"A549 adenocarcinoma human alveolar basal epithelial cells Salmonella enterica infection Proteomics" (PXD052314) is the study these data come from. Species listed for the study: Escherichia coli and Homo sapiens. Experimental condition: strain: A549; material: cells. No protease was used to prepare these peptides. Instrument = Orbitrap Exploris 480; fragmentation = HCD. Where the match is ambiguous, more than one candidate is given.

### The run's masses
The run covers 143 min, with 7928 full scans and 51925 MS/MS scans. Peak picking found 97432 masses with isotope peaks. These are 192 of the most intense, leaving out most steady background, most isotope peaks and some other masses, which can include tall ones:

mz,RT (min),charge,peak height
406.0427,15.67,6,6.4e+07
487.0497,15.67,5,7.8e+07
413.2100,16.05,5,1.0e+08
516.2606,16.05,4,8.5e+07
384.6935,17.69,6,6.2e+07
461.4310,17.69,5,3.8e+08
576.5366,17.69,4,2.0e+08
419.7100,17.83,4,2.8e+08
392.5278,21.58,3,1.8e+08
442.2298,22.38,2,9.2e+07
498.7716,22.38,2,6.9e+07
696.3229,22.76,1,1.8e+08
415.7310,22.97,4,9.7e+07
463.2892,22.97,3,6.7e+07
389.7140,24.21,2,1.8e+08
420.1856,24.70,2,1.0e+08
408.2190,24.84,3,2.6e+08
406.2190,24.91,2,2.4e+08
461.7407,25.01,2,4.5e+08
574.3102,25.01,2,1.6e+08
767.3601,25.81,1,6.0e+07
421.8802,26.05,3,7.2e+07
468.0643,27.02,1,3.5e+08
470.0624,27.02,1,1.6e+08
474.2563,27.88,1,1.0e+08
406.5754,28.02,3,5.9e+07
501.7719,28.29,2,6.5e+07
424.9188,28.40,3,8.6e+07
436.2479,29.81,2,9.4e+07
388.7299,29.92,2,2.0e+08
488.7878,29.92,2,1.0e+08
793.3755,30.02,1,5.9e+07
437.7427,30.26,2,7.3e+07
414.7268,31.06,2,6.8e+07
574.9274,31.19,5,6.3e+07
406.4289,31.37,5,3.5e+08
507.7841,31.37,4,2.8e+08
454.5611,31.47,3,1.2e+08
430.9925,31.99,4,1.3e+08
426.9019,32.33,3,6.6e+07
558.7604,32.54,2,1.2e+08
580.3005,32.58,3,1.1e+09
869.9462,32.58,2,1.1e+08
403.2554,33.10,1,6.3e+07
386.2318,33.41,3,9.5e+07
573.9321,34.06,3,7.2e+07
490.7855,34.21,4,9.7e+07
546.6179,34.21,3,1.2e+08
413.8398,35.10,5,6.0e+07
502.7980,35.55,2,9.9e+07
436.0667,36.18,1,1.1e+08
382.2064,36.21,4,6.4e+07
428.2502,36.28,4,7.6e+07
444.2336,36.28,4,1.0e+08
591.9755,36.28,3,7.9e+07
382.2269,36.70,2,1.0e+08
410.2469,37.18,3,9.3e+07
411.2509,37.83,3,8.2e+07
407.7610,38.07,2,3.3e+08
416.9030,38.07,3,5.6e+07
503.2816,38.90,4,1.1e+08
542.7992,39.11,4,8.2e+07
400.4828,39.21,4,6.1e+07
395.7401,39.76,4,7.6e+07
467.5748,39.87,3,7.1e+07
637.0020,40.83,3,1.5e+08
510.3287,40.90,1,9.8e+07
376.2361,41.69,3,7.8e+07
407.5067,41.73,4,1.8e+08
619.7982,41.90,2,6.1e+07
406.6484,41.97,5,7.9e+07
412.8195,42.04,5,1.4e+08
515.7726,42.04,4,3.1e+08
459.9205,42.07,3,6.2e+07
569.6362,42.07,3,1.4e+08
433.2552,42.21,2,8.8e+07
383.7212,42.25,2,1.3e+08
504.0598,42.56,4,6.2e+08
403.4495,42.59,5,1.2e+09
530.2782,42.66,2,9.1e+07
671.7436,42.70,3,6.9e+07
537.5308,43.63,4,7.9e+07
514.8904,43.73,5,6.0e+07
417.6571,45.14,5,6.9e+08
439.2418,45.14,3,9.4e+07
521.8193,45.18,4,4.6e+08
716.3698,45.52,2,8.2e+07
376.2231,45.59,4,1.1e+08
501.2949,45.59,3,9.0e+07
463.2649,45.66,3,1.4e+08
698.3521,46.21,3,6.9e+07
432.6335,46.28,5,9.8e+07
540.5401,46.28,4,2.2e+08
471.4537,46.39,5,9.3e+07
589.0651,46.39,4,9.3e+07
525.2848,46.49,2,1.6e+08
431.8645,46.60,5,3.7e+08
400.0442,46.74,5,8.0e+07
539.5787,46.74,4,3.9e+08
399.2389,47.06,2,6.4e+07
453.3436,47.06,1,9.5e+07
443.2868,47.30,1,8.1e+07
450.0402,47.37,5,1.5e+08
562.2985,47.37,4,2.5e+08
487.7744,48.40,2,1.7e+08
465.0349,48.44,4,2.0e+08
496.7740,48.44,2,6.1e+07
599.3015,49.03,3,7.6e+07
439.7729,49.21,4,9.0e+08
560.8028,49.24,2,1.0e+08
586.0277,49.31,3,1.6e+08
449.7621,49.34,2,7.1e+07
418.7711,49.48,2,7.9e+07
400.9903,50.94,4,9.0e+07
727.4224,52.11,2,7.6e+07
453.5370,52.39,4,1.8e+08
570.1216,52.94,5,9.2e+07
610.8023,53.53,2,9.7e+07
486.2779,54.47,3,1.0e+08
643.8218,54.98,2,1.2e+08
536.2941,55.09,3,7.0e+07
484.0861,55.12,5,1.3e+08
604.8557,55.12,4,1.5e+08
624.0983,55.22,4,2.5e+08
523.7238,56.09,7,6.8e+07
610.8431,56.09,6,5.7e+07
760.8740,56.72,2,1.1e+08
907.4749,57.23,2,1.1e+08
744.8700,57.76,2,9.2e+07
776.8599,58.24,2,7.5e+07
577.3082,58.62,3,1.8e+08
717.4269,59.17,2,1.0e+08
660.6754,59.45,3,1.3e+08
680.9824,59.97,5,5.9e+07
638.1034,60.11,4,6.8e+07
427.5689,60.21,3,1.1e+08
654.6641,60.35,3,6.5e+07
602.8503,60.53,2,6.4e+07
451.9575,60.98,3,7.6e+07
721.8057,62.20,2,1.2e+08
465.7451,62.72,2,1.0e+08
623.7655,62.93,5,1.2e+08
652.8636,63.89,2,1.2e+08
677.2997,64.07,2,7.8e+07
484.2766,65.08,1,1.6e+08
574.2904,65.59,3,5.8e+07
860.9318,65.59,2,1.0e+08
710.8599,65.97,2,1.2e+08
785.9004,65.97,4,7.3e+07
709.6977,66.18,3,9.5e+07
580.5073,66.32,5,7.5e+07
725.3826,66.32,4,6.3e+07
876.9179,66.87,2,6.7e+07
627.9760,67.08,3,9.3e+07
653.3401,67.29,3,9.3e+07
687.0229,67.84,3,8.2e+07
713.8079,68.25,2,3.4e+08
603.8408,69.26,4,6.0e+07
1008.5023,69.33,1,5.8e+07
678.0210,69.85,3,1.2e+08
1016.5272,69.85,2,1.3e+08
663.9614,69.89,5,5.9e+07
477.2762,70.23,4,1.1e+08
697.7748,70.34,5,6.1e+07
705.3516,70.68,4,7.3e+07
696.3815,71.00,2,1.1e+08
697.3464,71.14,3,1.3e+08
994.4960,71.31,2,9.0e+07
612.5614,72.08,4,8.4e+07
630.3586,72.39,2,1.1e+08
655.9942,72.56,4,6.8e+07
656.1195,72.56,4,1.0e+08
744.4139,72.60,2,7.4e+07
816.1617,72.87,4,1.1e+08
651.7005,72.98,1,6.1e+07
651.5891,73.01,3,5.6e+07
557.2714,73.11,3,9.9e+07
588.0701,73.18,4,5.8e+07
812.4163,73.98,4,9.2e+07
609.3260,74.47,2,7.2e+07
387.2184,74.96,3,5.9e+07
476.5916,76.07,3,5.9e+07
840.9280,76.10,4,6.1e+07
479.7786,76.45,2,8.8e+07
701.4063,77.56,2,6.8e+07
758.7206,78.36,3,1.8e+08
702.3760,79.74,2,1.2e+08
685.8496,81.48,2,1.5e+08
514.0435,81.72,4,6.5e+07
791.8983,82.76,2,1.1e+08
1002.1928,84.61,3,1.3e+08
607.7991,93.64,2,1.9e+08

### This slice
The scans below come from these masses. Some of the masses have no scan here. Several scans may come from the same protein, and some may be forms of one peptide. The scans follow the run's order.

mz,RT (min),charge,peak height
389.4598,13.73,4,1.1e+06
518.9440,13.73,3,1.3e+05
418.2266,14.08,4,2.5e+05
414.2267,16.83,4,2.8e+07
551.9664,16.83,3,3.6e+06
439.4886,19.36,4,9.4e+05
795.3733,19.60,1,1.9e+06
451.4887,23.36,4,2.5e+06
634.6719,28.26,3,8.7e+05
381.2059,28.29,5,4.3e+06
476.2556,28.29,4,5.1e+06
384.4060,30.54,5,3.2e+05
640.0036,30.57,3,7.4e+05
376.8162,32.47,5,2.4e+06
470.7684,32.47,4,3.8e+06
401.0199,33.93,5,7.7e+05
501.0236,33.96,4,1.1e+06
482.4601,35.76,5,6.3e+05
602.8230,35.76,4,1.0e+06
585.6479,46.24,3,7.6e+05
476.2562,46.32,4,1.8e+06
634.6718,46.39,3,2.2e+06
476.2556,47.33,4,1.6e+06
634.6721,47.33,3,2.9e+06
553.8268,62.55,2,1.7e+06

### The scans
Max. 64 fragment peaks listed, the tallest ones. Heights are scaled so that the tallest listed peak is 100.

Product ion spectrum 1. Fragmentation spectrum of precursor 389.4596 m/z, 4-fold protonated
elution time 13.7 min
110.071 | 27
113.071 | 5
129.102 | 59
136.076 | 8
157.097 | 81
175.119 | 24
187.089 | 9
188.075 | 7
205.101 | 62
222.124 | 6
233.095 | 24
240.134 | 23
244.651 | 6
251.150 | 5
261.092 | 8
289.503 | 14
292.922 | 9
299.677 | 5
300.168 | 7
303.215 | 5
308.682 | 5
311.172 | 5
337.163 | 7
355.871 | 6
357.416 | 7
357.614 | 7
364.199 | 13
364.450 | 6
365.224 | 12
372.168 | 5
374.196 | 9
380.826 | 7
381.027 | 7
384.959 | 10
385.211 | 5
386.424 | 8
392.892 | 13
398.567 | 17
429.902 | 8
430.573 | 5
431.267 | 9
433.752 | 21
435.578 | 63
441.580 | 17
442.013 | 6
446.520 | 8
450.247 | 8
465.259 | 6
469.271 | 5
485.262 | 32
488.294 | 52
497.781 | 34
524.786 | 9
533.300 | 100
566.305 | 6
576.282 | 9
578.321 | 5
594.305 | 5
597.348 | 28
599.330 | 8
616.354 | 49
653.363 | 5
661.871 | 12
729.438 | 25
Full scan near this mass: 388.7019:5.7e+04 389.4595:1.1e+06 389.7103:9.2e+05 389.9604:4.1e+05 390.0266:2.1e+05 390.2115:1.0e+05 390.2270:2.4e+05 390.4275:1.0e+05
Annotated peaks: 175.119: y1 +R | 303.215: y2 +K | 488.294: y5 +GGA | 244.651: y5++ | 616.354: y6 +Q | 308.682: y6++ | 729.438: y7 +L | 365.224: y7++ | 433.752: y8++ +H | 289.503: y8+++ | 469.271: y9++ +A | 497.781: y10++ +G | 533.300: y11++ +A | 355.871: y11+++ | 597.348: y12++ +K | 398.567: y12+++ | 661.871: y13++ +E | 441.580: y13+++ | 485.262: y14+++ +M | 364.199: y14++++ | 233.095: b2 +TM | 599.330: y6-NH3 | 300.168: y6-NH3++ | 524.786: y11-NH3++ | 205.101: a2 | 384.959: precursor-H2O++++ | 251.150: int. HL | 261.092: int. ME | 337.163: int. AGAH | 450.247: int. AHLQ | 110.071: imm(H) | 364.450: y14++++ 13C | 385.211: precursor-H2O++++ 13C
Top candidate: TMEKAGAHLQGGAKR
Estimated confidence: 0.99
Source protein: Glyceraldehyde-3-phosphate dehydrogenase (GAPDH, P04406)

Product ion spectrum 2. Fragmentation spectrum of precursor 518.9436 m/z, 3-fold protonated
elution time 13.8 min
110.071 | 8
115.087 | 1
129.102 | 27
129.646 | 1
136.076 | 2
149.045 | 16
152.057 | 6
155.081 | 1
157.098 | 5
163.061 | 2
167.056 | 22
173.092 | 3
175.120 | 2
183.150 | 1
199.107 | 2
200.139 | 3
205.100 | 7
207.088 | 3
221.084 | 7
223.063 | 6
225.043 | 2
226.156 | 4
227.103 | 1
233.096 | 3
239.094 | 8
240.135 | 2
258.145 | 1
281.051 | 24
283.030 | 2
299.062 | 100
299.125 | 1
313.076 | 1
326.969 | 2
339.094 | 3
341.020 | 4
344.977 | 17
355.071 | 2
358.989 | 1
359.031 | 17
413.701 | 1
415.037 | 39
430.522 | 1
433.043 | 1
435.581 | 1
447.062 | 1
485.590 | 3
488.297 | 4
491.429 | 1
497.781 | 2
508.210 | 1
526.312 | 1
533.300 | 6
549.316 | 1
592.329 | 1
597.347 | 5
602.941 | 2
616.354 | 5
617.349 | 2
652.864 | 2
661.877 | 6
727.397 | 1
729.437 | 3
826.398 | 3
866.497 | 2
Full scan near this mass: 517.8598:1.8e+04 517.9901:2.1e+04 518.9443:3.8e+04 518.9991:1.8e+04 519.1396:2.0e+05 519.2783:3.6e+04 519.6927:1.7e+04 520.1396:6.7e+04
The same neutral mass as scan 1, in a different charge state and at about the same time. The peaks in common include scan 1's y1, y5, y6, y7, y10++, y11++, y12++ and y13++.
Annotated peaks: 175.120: y1 +R | 488.297: y5 | 616.354: y6 +Q | 729.437: y7 +L | 866.497: y8 +H | 497.781: y10++ +GA | 533.300: y11++ +A | 597.347: y12++ +K | 661.877: y13++ +E | 727.397: y14++ +M | 233.096: b2 +TM | 826.398: b8 | 413.701: b8++ | 652.864: y13-H2O++ | 205.100: a2 | 110.071: imm(H)
Top candidate: TMEKAGAHLQGGAKR
Estimated confidence: 0.90
Source protein: Glyceraldehyde-3-phosphate dehydrogenase (GAPDH, P04406)

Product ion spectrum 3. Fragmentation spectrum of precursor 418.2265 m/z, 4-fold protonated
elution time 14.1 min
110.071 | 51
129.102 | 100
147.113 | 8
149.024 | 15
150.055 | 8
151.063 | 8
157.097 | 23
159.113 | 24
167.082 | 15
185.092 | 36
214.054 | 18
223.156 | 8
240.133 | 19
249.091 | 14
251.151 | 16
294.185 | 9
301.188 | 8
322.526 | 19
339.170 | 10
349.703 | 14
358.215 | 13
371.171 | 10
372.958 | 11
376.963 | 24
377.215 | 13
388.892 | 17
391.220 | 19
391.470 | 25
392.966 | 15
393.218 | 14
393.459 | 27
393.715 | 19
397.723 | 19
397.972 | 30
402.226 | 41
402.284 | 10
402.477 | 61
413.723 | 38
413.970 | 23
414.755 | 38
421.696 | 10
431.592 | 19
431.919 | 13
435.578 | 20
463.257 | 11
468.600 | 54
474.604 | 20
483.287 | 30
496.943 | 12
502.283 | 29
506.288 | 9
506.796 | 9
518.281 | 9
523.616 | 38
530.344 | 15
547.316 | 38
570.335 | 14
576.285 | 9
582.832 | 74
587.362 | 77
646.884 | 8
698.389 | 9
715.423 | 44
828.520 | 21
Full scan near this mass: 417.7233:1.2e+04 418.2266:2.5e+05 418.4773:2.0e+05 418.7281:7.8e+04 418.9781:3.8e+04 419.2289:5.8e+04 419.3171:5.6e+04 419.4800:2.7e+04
Annotated peaks: 402.284: y3 +KRV | 530.344: y5 +GA | 587.362: y6 +G | 294.185: y6++ | 715.423: y7 +Q | 358.215: y7++ | 414.755: y8++ +L | 483.287: y9++ +H | 322.526: y9+++ | 547.316: y11++ +GA | 582.832: y12++ +A | 388.892: y12+++ | 646.884: y13++ +K | 431.592: y13+++ | 474.604: y14+++ +E | 523.616: y15+++ +M(+15.99) | 392.966: y15++++ | 249.091: b2 +TM(+15.99) | 421.696: b8++ | 570.335: y6-NH3 | 698.389: y7-NH3 | 349.703: y7-NH3++ | 185.092: b2-CH4SO | 402.226: precursor-CH4SO++++ | 413.723: precursor-H2O++++ | 413.970: precursor-NH3++++ | 223.156: int. HL-CO | 251.151: int. HL | 110.071: imm(H) | 393.218: y15++++ 13C | 402.477: precursor-CH4SO++++ 13C
Top candidate: TM(+15.99)EKAGAHLQGGAKRV
Estimated confidence: 0.99
Source protein: Glyceraldehyde-3-phosphate dehydrogenase (GAPDH, P04406)

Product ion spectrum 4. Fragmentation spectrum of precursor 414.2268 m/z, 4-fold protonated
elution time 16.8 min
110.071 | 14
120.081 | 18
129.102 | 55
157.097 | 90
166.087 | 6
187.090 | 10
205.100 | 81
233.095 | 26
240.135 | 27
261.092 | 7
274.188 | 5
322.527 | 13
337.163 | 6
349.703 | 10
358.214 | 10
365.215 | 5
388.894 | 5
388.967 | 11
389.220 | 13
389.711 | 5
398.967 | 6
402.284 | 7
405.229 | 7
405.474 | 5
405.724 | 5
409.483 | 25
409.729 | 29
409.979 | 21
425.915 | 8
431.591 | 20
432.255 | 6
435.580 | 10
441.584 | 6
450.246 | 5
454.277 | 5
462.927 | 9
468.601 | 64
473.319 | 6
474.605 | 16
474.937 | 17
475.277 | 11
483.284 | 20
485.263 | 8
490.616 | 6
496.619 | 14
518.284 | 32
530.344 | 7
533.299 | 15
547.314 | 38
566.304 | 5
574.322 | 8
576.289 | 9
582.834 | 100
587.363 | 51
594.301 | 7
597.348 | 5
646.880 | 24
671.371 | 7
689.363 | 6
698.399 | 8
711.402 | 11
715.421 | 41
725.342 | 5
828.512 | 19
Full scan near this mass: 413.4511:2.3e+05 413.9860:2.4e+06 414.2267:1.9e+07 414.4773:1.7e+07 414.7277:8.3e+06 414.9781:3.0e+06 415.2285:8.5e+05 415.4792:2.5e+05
Compared with scan 3, the neutral mass is about 16.00 Da lighter. Shared peaks include scan 3's y9++, y9+++, y11++, y12++, y12+++, y13++, y13+++ and y14+++. Moved by the same mass, divided by the ion's charge: that scan's b2 to 233.095, y15+++ to 518.284, y15++++ to 388.967.
Annotated peaks: 274.188: y2 +RV | 402.284: y3 +K | 473.319: y4 +A | 530.344: y5 +G | 587.363: y6 +G | 715.421: y7 +Q | 358.214: y7++ | 828.512: y8 +L | 483.284: y9++ +H | 322.527: y9+++ | 547.314: y11++ +GA | 365.215: y11+++ | 582.834: y12++ +A | 388.894: y12+++ | 646.880: y13++ +K | 431.591: y13+++ | 711.402: y14++ +E | 474.605: y14+++ | 518.284: y15+++ +M | 388.967: y15++++ | 233.095: b2 +TM | 698.399: y7-NH3 | 349.703: y7-NH3++ | 574.322: y12-NH3++ | 205.100: a2 | 409.729: precursor-H2O++++ | 261.092: int. ME | 337.163: int. AGAH | 450.246: int. AHLQ | 110.071: imm(H) | 389.220: y15++++ 13C | 409.979: precursor-H2O++++ 13C | 474.937: y14+++ 13C
Top candidate: TMEKAGAHLQGGAKRV
Estimated confidence: 0.99
Source protein: Glyceraldehyde-3-phosphate dehydrogenase (GAPDH, P04406)

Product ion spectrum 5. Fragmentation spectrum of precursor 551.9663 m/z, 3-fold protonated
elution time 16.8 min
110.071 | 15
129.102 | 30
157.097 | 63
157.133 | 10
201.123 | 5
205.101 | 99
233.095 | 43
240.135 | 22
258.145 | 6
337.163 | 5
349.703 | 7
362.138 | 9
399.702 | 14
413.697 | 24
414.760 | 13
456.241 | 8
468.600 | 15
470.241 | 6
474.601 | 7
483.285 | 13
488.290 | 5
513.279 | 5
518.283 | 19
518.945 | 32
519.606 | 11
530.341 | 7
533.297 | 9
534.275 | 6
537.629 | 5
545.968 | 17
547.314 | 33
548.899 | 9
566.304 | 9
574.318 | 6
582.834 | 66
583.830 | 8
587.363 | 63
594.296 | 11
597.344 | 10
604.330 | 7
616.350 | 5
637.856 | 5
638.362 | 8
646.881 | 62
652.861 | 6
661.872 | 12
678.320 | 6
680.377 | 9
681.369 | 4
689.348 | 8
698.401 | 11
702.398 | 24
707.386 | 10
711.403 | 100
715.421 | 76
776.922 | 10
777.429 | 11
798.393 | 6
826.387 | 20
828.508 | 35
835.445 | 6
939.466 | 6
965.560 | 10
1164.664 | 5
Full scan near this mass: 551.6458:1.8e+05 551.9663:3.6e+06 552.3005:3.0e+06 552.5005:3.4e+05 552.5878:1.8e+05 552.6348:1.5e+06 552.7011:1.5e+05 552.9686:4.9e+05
Same neutral mass as scan 4, at another charge and at about the same time. Shared peaks include scan 4's y8, y9++, y11++, y12++, y13++, y14++, y14+++ and y15+++.
Annotated peaks: 530.341: y5 | 587.363: y6 +G | 715.421: y7 +Q | 828.508: y8 +L | 414.760: y8++ | 965.560: y9 +H | 483.285: y9++ | 547.314: y11++ +GA | 1164.664: y12 +A | 582.834: y12++ | 646.881: y13++ +K | 711.403: y14++ +E | 474.601: y14+++ | 776.922: y15++ +M | 518.283: y15+++ | 233.095: b2 +TM | 362.138: b3 +E | 826.387: b8 | 413.697: b8++ | 939.466: b9 +L | 470.241: b9++ | 534.275: b10++ +Q | 698.401: y7-NH3 | 349.703: y7-NH3++ | 574.318: y12-NH3++ | 638.362: y13-NH3++ | 702.398: y14-H2O++ | 205.101: a2 | 798.393: a8 | 545.968: precursor-H2O+++ | 240.135: int. EK-H2O | 258.145: int. EK | 337.163: int. AGAH | 110.071: imm(H) | 777.429: y15++ 13C
Top candidate: TMEKAGAHLQGGAKRV
Estimated confidence: 0.99
Source protein: Glyceraldehyde-3-phosphate dehydrogenase (GAPDH, P04406)

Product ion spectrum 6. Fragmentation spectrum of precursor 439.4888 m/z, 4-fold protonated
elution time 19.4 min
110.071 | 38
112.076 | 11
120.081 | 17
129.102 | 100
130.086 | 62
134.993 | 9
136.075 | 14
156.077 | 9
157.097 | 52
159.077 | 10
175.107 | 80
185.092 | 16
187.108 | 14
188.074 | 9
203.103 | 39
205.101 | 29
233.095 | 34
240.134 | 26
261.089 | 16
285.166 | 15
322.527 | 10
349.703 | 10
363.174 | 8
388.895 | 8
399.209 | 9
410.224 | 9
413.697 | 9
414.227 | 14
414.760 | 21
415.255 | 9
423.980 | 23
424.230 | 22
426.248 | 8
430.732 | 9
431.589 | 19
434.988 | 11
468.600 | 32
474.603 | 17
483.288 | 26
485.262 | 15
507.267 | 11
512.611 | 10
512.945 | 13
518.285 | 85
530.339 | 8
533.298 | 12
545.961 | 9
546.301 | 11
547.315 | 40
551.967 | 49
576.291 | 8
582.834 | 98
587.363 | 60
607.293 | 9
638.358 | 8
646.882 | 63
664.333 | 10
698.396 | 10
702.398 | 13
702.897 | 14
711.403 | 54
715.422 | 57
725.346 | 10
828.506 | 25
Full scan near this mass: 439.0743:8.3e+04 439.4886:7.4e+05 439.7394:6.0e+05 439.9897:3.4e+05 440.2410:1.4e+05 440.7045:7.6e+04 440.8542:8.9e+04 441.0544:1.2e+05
Relative to scan 4, this peptide measures about 101.05 Da heavier. Recurring here: scan 4's y11++, y12++, y12+++, y13++, y13+++, y14++, y14+++ and y15+++. Shifted by that mass, divided by the ion's charge: scan 4's y15++++ to 414.227 (y16++++ here).
Annotated peaks: 530.339: y5 | 587.363: y6 +G | 715.422: y7 +Q | 828.506: y8 +L | 414.760: y8++ | 483.288: y9++ +H | 322.527: y9+++ | 547.315: y11++ +GA | 582.834: y12++ +A | 388.895: y12+++ | 646.882: y13++ +K | 431.589: y13+++ | 711.403: y14++ +E | 474.603: y14+++ | 518.285: y15+++ +M | 551.967: y16+++ +T | 414.227: y16++++ | 203.103: b2 +TT | 698.396: y7-NH3 | 349.703: y7-NH3++ | 702.398: y14-H2O++ | 185.092: b2-H2O | 175.107: a2 | 434.988: precursor-H2O++++ | 205.101: int. TM-CO | 233.095: int. TM | 261.089: int. ME | 110.071: imm(H) | 702.897: y14-H2O++ 13C
Top candidate: TTMEKAGAHLQGGAKRV
Estimated confidence: 0.99
Source protein: Glyceraldehyde-3-phosphate dehydrogenase (GAPDH, P04406)

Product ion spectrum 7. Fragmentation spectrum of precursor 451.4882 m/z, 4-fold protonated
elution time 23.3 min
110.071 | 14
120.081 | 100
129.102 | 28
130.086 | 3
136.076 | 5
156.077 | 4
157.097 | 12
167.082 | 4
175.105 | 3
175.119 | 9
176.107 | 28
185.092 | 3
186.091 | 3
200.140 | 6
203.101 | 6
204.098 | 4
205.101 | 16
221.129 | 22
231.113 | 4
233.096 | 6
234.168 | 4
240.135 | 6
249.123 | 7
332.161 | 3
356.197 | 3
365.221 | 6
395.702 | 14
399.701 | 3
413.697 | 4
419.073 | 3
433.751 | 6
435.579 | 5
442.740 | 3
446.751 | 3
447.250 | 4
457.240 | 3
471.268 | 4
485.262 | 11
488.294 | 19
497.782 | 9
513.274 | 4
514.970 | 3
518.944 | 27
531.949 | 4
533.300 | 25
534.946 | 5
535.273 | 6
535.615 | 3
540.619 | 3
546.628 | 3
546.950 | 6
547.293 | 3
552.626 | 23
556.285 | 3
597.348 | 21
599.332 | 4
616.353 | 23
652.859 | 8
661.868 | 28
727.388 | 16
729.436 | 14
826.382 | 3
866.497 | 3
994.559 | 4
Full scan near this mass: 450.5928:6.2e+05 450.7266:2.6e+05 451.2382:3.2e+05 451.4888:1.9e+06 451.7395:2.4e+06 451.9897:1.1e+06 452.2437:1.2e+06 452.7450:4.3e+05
Against scan 1, this peptide measures about 248.11 Da heavier. Shared peaks include scan 1's y7, y7++, y8++, y10++, y11++, y12++, y13++ and y14+++.
Annotated peaks: 175.119: y1 +R | 488.294: y5 | 616.353: y6 +Q | 729.436: y7 +L | 365.221: y7++ | 866.497: y8 +H | 433.751: y8++ | 994.559: y10 +GA | 497.782: y10++ | 533.300: y11++ +A | 597.348: y12++ +K | 661.868: y13++ +E | 727.388: y14++ +M | 485.262: y14+++ | 518.944: y15+++ +T | 552.626: y16+++ +T | 249.123: b2 +FT | 471.268: y5-NH3 | 599.332: y6-NH3 | 652.859: y13-H2O++ | 231.113: b2-H2O | 332.161: b3-H2O | 221.129: a2 | 185.092: int. TT-H2O | 200.140: int. KA | 203.101: int. TT | 205.101: int. TM-CO | 233.096: int. TM | 110.071: imm(H) | 120.081: imm(F)
Top candidate: FTTMEKAGAHLQGGAKR
Estimated confidence: 0.99
Source protein: Glyceraldehyde-3-phosphate dehydrogenase (GAPDH, P04406)

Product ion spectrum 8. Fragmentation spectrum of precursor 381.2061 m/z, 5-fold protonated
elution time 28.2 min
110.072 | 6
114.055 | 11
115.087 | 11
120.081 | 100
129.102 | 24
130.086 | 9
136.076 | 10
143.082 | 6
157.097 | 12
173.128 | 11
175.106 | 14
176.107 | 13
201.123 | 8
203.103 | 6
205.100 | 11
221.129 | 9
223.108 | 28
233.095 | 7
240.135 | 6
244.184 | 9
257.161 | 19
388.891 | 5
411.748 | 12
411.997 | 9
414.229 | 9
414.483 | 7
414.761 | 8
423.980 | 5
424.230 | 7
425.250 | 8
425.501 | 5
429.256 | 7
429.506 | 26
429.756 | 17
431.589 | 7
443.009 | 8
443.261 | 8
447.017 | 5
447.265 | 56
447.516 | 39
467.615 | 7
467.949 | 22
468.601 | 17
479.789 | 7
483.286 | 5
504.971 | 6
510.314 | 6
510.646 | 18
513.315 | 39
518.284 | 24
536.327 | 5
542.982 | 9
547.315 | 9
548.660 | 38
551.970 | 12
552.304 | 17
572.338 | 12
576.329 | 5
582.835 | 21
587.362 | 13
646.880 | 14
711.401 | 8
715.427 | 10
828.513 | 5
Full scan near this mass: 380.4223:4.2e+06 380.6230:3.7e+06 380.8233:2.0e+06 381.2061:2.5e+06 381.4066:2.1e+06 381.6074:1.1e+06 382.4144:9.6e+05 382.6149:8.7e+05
Relative to scan 7, the neutral mass is about 99.07 Da heavier. Moved by the same mass, divided by the ion's charge: scan 7's y5 to 587.362 (y6 here), y6 to 715.427 (y7 here), y7 to 828.513 (y8 here), y7++ to 414.761 (y8++ here), y8++ to 483.286 (y9++ here).
Annotated peaks: 587.362: y6 | 715.427: y7 +Q | 828.513: y8 +L | 414.761: y8++ | 483.286: y9++ +H | 547.315: y11++ +GA | 582.835: y12++ +A | 388.891: y12+++ | 646.880: y13++ +K | 431.589: y13+++ | 711.401: y14++ +E | 518.284: y15+++ +M | 551.970: y16+++ +T | 257.161: y2-NH3 | 513.315: y5-NH3 | 221.129: a2 | 110.072: imm(H) | 120.081: imm(F) | 552.304: y16+++ 13C
Top candidate: FTTMEKAGAHLQGGAKRV
Estimated confidence: 0.99
Source protein: Glyceraldehyde-3-phosphate dehydrogenase (GAPDH, P04406)

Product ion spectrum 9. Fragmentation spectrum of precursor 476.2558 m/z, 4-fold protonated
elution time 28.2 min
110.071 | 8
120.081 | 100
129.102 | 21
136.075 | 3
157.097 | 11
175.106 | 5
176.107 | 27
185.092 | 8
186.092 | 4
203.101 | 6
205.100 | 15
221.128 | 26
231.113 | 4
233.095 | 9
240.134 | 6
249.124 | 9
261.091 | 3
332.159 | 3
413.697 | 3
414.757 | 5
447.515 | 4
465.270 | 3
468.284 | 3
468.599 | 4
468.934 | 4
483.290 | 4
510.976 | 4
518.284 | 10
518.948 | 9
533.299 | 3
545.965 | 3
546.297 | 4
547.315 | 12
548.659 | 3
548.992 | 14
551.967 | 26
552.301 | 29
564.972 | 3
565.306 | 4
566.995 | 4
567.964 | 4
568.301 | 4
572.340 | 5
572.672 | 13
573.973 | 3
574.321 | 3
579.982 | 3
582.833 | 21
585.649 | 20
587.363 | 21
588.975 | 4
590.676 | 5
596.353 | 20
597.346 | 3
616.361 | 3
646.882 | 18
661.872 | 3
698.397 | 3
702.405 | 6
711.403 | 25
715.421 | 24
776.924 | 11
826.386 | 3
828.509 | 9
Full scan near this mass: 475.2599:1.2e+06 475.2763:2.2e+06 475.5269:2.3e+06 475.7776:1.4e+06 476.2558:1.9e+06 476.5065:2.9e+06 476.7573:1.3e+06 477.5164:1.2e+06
Same neutral mass as scan 8, in a different charge state and at about the same time. Recurring here: scan 8's y8++, y9++, y11++, y12++, y13++, y14++, y15+++ and y16+++.
Annotated peaks: 587.363: y6 | 715.421: y7 +Q | 828.509: y8 +L | 414.757: y8++ | 483.290: y9++ +H | 547.315: y11++ +GA | 582.833: y12++ +A | 646.882: y13++ +K | 711.403: y14++ +E | 776.924: y15++ +M | 518.284: y15+++ | 551.967: y16+++ +T | 585.649: y17+++ +T | 249.124: b2 +FT | 698.397: y7-NH3 | 574.321: y12-NH3++ | 231.113: b2-H2O | 332.159: b3-H2O | 221.128: a2 | 175.106: int. TT-CO | 185.092: int. TT-H2O | 203.101: int. TT | 205.100: int. TM-CO | 233.095: int. TM | 261.091: int. ME | 110.071: imm(H) | 120.081: imm(F) | 552.301: y16+++ 13C
Top candidate: FTTMEKAGAHLQGGAKRV
Estimated confidence: 0.99
Source protein: Glyceraldehyde-3-phosphate dehydrogenase (GAPDH, P04406)

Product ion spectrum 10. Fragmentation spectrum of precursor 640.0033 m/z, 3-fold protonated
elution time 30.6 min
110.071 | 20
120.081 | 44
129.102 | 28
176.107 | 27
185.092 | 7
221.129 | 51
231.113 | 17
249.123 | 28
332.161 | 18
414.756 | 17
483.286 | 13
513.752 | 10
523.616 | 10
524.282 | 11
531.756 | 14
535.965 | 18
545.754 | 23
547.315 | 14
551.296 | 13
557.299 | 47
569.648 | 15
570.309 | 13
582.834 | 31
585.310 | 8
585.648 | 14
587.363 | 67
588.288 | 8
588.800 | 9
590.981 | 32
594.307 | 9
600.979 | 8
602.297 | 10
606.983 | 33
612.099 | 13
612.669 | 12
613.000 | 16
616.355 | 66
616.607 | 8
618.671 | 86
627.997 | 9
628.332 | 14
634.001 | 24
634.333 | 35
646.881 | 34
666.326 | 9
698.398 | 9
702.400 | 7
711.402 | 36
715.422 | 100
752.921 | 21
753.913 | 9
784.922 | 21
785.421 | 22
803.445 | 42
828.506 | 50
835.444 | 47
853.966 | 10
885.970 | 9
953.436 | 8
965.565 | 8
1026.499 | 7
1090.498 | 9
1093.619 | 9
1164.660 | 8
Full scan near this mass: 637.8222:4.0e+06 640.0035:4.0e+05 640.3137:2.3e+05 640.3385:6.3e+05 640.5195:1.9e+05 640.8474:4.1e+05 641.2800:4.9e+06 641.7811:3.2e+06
Against scan 8, this peptide measures about 15.99 Da heavier. Shared peaks include that scan's y7, y8, y8++, y9++, y11++, y12++, y13++ and y14++. Moved by the same mass, divided by the ion's charge: scan 8's y15+++ to 523.616, y16+++ to 557.299.
Annotated peaks: 587.363: y6 | 715.422: y7 +Q | 828.506: y8 +L | 414.756: y8++ | 965.565: y9 +H | 483.286: y9++ | 1093.619: y11 +GA | 547.315: y11++ | 1164.660: y12 +A | 582.834: y12++ | 646.881: y13++ +K | 711.402: y14++ +E | 784.922: y15++ +M(+15.99) | 523.616: y15+++ | 835.444: y16++ +T | 557.299: y16+++ | 885.970: y17++ +T | 590.981: y17+++ | 249.123: b2 +FT | 953.436: b9 | 1090.498: b10 +H | 545.754: b10++ | 602.297: b11++ +L | 666.326: b12++ +Q | 698.398: y7-NH3 | 702.400: y14-H2O++ | 752.921: y15-CH4SO++ | 803.445: y16-CH4SO++ | 853.966: y17-CH4SO++ | 231.113: b2-H2O | 332.161: b3-H2O | 1026.499: b10-CH4SO | 221.129: a2 | 618.671: precursor-CH4SO+++ | 634.001: precursor-H2O+++ | 634.333: precursor-NH3+++ | 110.071: imm(H) | 120.081: imm(F) | 785.421: y15++ 13C
Top candidate: FTTM(+15.99)EKAGAHLQGGAKRV
Estimated confidence: 0.99
Source protein: Glyceraldehyde-3-phosphate dehydrogenase (GAPDH, P04406)

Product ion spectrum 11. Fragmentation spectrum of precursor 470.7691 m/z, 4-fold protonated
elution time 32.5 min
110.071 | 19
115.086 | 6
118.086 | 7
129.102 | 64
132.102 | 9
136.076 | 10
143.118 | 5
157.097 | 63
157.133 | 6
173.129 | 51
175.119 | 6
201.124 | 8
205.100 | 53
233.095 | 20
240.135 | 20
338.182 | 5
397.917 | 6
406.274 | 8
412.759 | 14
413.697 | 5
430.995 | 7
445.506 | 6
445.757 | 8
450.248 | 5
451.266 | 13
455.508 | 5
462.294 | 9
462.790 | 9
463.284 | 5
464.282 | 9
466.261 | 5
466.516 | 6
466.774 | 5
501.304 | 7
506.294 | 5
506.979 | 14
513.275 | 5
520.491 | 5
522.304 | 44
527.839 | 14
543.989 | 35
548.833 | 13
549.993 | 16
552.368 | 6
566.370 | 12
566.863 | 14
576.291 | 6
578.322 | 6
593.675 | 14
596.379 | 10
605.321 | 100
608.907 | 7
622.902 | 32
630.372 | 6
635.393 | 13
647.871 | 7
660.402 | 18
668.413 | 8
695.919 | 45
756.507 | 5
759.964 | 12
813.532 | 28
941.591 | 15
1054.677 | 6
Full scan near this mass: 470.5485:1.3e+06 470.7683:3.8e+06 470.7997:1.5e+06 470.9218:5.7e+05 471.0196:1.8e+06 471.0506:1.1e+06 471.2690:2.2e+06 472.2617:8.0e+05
Against scan 4, this peptide measures about 226.17 Da heavier. The peaks in common include scan 4's b2. Shifted by that mass, divided by the ion's charge: that scan's y5 to 756.507 (y7 here), y6 to 813.532 (y8 here), y7 to 941.591 (y9 here), y8 to 1054.677 (y10 here), y9++ to 596.379 (y11++ here).
Annotated peaks: 132.102: y1 +I | 756.507: y7 | 813.532: y8 +G | 941.591: y9 +Q | 1054.677: y10 +L | 527.839: y10++ | 596.379: y11++ +H | 397.917: y11+++ | 660.402: y13++ +GA | 695.919: y14++ +A | 464.282: y14+++ | 759.964: y15++ +K | 506.979: y15+++ | 549.993: y16+++ +E | 593.675: y17+++ +M | 445.506: y17++++ | 233.095: b2 +TM | 413.697: b8++ | 462.790: y9-NH3++ | 205.100: a2 | 466.261: precursor-H2O++++ | 466.516: precursor-NH3++++ | 450.248: int. AHLQ | 110.071: imm(H) | 445.757: y17++++ 13C
Top candidate: TMEKAGAHLQGGAKRVII
Estimated confidence: 0.99
Source protein: Glyceraldehyde-3-phosphate dehydrogenase (GAPDH, P04406)

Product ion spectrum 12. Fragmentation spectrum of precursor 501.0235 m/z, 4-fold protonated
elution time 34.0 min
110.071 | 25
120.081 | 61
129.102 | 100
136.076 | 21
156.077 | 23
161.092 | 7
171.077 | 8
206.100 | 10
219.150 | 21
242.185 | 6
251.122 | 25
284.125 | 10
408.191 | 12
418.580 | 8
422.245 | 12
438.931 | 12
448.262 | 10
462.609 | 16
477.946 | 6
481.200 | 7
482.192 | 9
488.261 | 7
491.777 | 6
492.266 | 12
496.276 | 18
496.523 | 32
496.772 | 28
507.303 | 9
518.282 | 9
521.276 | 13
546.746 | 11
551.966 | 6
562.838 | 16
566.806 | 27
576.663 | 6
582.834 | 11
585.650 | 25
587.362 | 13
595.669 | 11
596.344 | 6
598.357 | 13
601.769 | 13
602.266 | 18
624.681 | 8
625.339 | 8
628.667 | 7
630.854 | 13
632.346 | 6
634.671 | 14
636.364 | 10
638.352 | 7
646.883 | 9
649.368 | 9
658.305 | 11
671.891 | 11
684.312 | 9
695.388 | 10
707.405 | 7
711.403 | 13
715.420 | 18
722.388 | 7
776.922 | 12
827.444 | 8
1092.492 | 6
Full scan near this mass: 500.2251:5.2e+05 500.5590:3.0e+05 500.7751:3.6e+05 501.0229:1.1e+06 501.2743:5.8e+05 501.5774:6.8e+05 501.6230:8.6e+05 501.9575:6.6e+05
Compared with scan 8, the neutral mass is about 99.07 Da heavier. Recurring here: that scan's y6, y7, y12++, y13++, y14++, y15+++ and y16+++.
Annotated peaks: 587.362: y6 | 715.420: y7 +Q | 582.834: y12++ | 646.883: y13++ +K | 711.403: y14++ +E | 776.922: y15++ +M | 518.282: y15+++ | 827.444: y16++ +T | 551.966: y16+++ | 585.650: y17+++ +T | 634.671: y18+++ +F | 628.667: b18+++ | 219.150: a2 | 496.523: precursor-H2O++++ | 110.071: imm(H) | 120.081: imm(F) | 496.772: precursor-H2O++++ 13C
Top candidate: VFTTMEKAGAHLQGGAKRV
Estimated confidence: 0.99
Source protein: Glyceraldehyde-3-phosphate dehydrogenase (GAPDH, P04406)

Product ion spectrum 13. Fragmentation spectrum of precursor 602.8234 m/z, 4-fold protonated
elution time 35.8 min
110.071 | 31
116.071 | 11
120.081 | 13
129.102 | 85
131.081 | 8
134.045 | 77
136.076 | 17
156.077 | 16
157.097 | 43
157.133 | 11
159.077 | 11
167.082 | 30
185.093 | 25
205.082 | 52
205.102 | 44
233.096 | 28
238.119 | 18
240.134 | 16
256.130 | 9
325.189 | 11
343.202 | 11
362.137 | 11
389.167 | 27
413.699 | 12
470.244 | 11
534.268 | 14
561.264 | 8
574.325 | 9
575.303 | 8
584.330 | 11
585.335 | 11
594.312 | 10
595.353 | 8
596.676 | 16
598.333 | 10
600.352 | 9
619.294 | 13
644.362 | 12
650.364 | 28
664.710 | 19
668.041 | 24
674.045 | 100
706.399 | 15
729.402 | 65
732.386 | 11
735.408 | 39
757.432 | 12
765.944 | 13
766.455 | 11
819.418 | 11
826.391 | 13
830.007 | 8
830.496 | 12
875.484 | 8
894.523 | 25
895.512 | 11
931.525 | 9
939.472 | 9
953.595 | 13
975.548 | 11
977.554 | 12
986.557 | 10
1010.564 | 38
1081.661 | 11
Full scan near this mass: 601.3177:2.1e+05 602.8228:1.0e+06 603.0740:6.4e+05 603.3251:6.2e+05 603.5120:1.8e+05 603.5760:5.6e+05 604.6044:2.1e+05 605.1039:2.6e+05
Relative to scan 5, the neutral mass is about 754.39 Da heavier. The peaks in common include that scan's b2, b3, b8, b8++, b9, b9++ and b10++.
Annotated peaks: 134.045: y1 +D | 205.082: y2 +A | 389.167: y4 +PS | 735.408: y15++ | 233.096: b2 +TM | 362.137: b3 +E | 561.264: b5 +KA | 826.391: b8 +GAH | 413.699: b8++ | 939.472: b9 +L | 470.244: b9++ | 534.268: b10++ +Q | 931.525: b18++ | 650.364: b19+++ +S | 1010.564: b20++ +A | 674.045: b20+++ | 706.399: b21+++ +P | 205.102: a2 | 131.081: int. SA-CO | 157.097: int. PS-CO | 159.077: int. SA | 167.082: int. PS-H2O | 185.093: int. PS | 238.119: int. SAP-H2O | 256.130: int. SAP | 110.071: imm(H)
Top candidate: TMEKAGAHLQGGAKRVIISAPSAD
Estimated confidence: 0.99
Source protein: Glyceraldehyde-3-phosphate dehydrogenase (GAPDH, P04406)

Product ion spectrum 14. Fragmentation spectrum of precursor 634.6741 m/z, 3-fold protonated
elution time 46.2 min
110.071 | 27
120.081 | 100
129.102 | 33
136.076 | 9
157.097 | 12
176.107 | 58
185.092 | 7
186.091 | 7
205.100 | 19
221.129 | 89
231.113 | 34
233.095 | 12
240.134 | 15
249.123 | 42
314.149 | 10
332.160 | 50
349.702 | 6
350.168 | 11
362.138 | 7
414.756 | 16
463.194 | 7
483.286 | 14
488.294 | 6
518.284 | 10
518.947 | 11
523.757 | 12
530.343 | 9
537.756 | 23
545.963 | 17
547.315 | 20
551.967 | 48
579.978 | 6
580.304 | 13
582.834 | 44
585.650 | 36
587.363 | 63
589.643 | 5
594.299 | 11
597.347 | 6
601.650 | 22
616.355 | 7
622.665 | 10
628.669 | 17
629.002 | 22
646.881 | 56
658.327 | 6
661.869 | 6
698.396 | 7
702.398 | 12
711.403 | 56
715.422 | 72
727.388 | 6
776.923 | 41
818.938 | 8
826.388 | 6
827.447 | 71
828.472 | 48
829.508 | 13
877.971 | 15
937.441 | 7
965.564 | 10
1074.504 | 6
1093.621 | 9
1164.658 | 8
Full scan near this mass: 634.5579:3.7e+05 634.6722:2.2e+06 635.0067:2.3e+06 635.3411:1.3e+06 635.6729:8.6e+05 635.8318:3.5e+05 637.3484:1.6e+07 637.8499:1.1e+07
Same neutral mass as scan 8, in a different charge state, but 18 min later. Recurring here: that scan's y8++, y9++, y11++, y12++, y13++, y14++, y15+++ and y16+++.
Annotated peaks: 530.343: y5 | 587.363: y6 +G | 715.422: y7 +Q | 414.756: y8++ +L | 965.564: y9 +H | 483.286: y9++ | 1093.621: y11 +GA | 547.315: y11++ | 1164.658: y12 +A | 582.834: y12++ | 646.881: y13++ +K | 711.403: y14++ +E | 776.923: y15++ +M | 518.284: y15+++ | 827.447: y16++ +T | 551.967: y16+++ | 877.971: y17++ +T | 585.650: y17+++ | 249.123: b2 +FT | 350.168: b3 +T | 937.441: b9 | 1074.504: b10 +H | 537.756: b10++ | 594.299: b11++ +L | 658.327: b12++ +Q | 698.396: y7-NH3 | 349.702: y7-NH3++ | 702.398: y14-H2O++ | 818.938: y16-NH3++ | 231.113: b2-H2O | 332.160: b3-H2O | 221.129: a2 | 628.669: precursor-H2O+++ | 629.002: precursor-NH3+++ | 205.100: int. TM-CO | 233.095: int. TM | 362.138: int. TME | 110.071: imm(H) | 120.081: imm(F)
Top candidate: FTTMEKAGAHLQGGAKRV
Estimated confidence: 0.99
Source protein: Glyceraldehyde-3-phosphate dehydrogenase (GAPDH, P04406)

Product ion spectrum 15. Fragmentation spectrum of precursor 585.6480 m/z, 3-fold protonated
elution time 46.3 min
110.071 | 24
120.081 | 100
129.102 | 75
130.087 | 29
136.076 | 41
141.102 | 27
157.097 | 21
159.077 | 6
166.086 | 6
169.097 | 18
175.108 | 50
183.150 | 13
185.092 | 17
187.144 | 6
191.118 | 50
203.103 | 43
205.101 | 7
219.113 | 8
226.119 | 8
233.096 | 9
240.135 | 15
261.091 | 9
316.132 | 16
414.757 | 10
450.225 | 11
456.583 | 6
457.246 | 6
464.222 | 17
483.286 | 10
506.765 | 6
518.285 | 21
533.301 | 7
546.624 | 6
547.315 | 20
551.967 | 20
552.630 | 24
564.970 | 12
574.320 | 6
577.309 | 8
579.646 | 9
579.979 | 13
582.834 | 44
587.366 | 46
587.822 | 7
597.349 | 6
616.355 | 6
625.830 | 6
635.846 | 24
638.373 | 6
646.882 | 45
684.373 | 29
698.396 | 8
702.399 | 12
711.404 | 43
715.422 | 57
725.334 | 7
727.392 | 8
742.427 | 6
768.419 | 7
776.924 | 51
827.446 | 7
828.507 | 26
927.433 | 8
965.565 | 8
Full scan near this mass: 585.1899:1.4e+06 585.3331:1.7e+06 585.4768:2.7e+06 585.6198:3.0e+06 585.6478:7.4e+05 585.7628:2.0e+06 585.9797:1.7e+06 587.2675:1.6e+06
Same neutral mass as scan 6, in a different charge state, but 27 min later. Shared peaks include that scan's y8++, y9++, y11++, y12++, y13++, y14++, y15+++ and y16+++.
Annotated peaks: 587.366: y6 | 715.422: y7 +Q | 828.507: y8 +L | 414.757: y8++ | 965.565: y9 +H | 483.286: y9++ | 547.315: y11++ +GA | 582.834: y12++ +A | 646.882: y13++ +K | 711.404: y14++ +E | 776.924: y15++ +M | 518.285: y15+++ | 827.446: y16++ +T | 551.967: y16+++ | 203.103: b2 +TT | 927.433: b9 | 464.222: b9++ | 698.396: y7-NH3 | 574.320: y12-NH3++ | 638.373: y13-NH3++ | 702.399: y14-H2O++ | 185.092: b2-H2O | 316.132: b3-H2O | 175.108: a2 | 579.646: precursor-H2O+++ | 579.979: precursor-NH3+++ | 205.101: int. TM-CO | 233.096: int. TM | 261.091: int. ME | 110.071: imm(H)
Top candidate: TTMEKAGAHLQGGAKRV
Estimated confidence: 0.99
Source protein: Glyceraldehyde-3-phosphate dehydrogenase (GAPDH, P04406)

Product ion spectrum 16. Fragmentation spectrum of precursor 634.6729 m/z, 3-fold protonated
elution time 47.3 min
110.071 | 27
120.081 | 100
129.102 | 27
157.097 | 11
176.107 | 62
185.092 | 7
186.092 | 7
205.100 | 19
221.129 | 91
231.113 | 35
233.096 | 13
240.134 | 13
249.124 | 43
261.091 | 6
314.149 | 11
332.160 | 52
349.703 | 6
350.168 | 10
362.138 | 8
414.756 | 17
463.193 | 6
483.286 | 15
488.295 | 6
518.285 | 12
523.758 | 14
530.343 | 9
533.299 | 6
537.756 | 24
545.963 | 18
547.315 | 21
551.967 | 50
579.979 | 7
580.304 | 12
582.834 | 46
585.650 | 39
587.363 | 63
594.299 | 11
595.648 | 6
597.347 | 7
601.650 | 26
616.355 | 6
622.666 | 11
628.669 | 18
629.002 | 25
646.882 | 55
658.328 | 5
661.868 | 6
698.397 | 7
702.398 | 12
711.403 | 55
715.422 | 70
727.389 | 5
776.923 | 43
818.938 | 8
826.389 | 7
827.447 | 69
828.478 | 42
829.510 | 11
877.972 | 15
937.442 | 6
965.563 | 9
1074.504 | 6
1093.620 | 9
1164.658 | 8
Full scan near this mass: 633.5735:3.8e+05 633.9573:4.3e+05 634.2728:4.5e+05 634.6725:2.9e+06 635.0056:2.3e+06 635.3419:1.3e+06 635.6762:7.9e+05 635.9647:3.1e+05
Same neutral mass as scan 8, at another charge, but 19 min later. Recurring here: that scan's y8++, y9++, y11++, y12++, y13++, y14++, y15+++ and y16+++.
Annotated peaks: 530.343: y5 | 587.363: y6 +G | 715.422: y7 +Q | 414.756: y8++ +L | 965.563: y9 +H | 483.286: y9++ | 1093.620: y11 +GA | 547.315: y11++ | 1164.658: y12 +A | 582.834: y12++ | 646.882: y13++ +K | 711.403: y14++ +E | 776.923: y15++ +M | 518.285: y15+++ | 827.447: y16++ +T | 551.967: y16+++ | 877.972: y17++ +T | 585.650: y17+++ | 249.124: b2 +FT | 350.168: b3 +T | 937.442: b9 | 1074.504: b10 +H | 537.756: b10++ | 594.299: b11++ +L | 658.328: b12++ +Q | 698.397: y7-NH3 | 349.703: y7-NH3++ | 702.398: y14-H2O++ | 818.938: y16-NH3++ | 231.113: b2-H2O | 332.160: b3-H2O | 221.129: a2 | 628.669: precursor-H2O+++ | 629.002: precursor-NH3+++ | 205.100: int. TM-CO | 233.096: int. TM | 261.091: int. ME | 362.138: int. TME | 110.071: imm(H) | 120.081: imm(F)
Top candidate: FTTMEKAGAHLQGGAKRV
Estimated confidence: 0.99
Source protein: Glyceraldehyde-3-phosphate dehydrogenase (GAPDH, P04406)

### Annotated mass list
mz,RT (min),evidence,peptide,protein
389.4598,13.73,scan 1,TMEKAGAHLQGGAKR,GAPDH
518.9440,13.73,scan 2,TMEKAGAHLQGGAKR,GAPDH
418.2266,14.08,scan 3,TM(+15.99)EKAGAHLQGGAKRV,GAPDH
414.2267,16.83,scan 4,TMEKAGAHLQGGAKRV,GAPDH
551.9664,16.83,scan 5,TMEKAGAHLQGGAKRV,GAPDH
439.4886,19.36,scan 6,TTMEKAGAHLQGGAKRV,GAPDH
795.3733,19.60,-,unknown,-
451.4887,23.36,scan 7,FTTMEKAGAHLQGGAKR,GAPDH
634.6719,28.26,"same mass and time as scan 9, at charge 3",FTTMEKAGAHLQGGAKRV,GAPDH
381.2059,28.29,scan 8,FTTMEKAGAHLQGGAKRV,GAPDH
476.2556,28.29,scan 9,FTTMEKAGAHLQGGAKRV,GAPDH
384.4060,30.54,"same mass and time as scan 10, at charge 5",FTTM(+15.99)EKAGAHLQGGAKRV,GAPDH
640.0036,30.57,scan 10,FTTM(+15.99)EKAGAHLQGGAKRV,GAPDH
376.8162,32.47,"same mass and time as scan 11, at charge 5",TMEKAGAHLQGGAKRVII,GAPDH
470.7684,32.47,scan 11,TMEKAGAHLQGGAKRVII,GAPDH
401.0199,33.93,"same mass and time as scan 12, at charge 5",VFTTMEKAGAHLQGGAKRV,GAPDH
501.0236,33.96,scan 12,VFTTMEKAGAHLQGGAKRV,GAPDH
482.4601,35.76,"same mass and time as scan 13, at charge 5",TMEKAGAHLQGGAKRVIISAPSAD,GAPDH
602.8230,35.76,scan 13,TMEKAGAHLQGGAKRVIISAPSAD,GAPDH
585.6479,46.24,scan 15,TTMEKAGAHLQGGAKRV,GAPDH
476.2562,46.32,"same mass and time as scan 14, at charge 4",FTTMEKAGAHLQGGAKRV,GAPDH
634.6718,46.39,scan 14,FTTMEKAGAHLQGGAKRV,GAPDH
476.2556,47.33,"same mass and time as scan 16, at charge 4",FTTMEKAGAHLQGGAKRV,GAPDH
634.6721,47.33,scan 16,FTTMEKAGAHLQGGAKRV,GAPDH
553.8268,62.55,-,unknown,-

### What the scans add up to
- Scans 1, 2, 3, 4, 5, 6, 7, 8, 9, 10, 11, 12, 13, 14, 15 and 16: 8 peptides of Glyceraldehyde-3-phosphate dehydrogenase (GAPDH, P04406). These scans cover residues 101-127 of its 335 residues.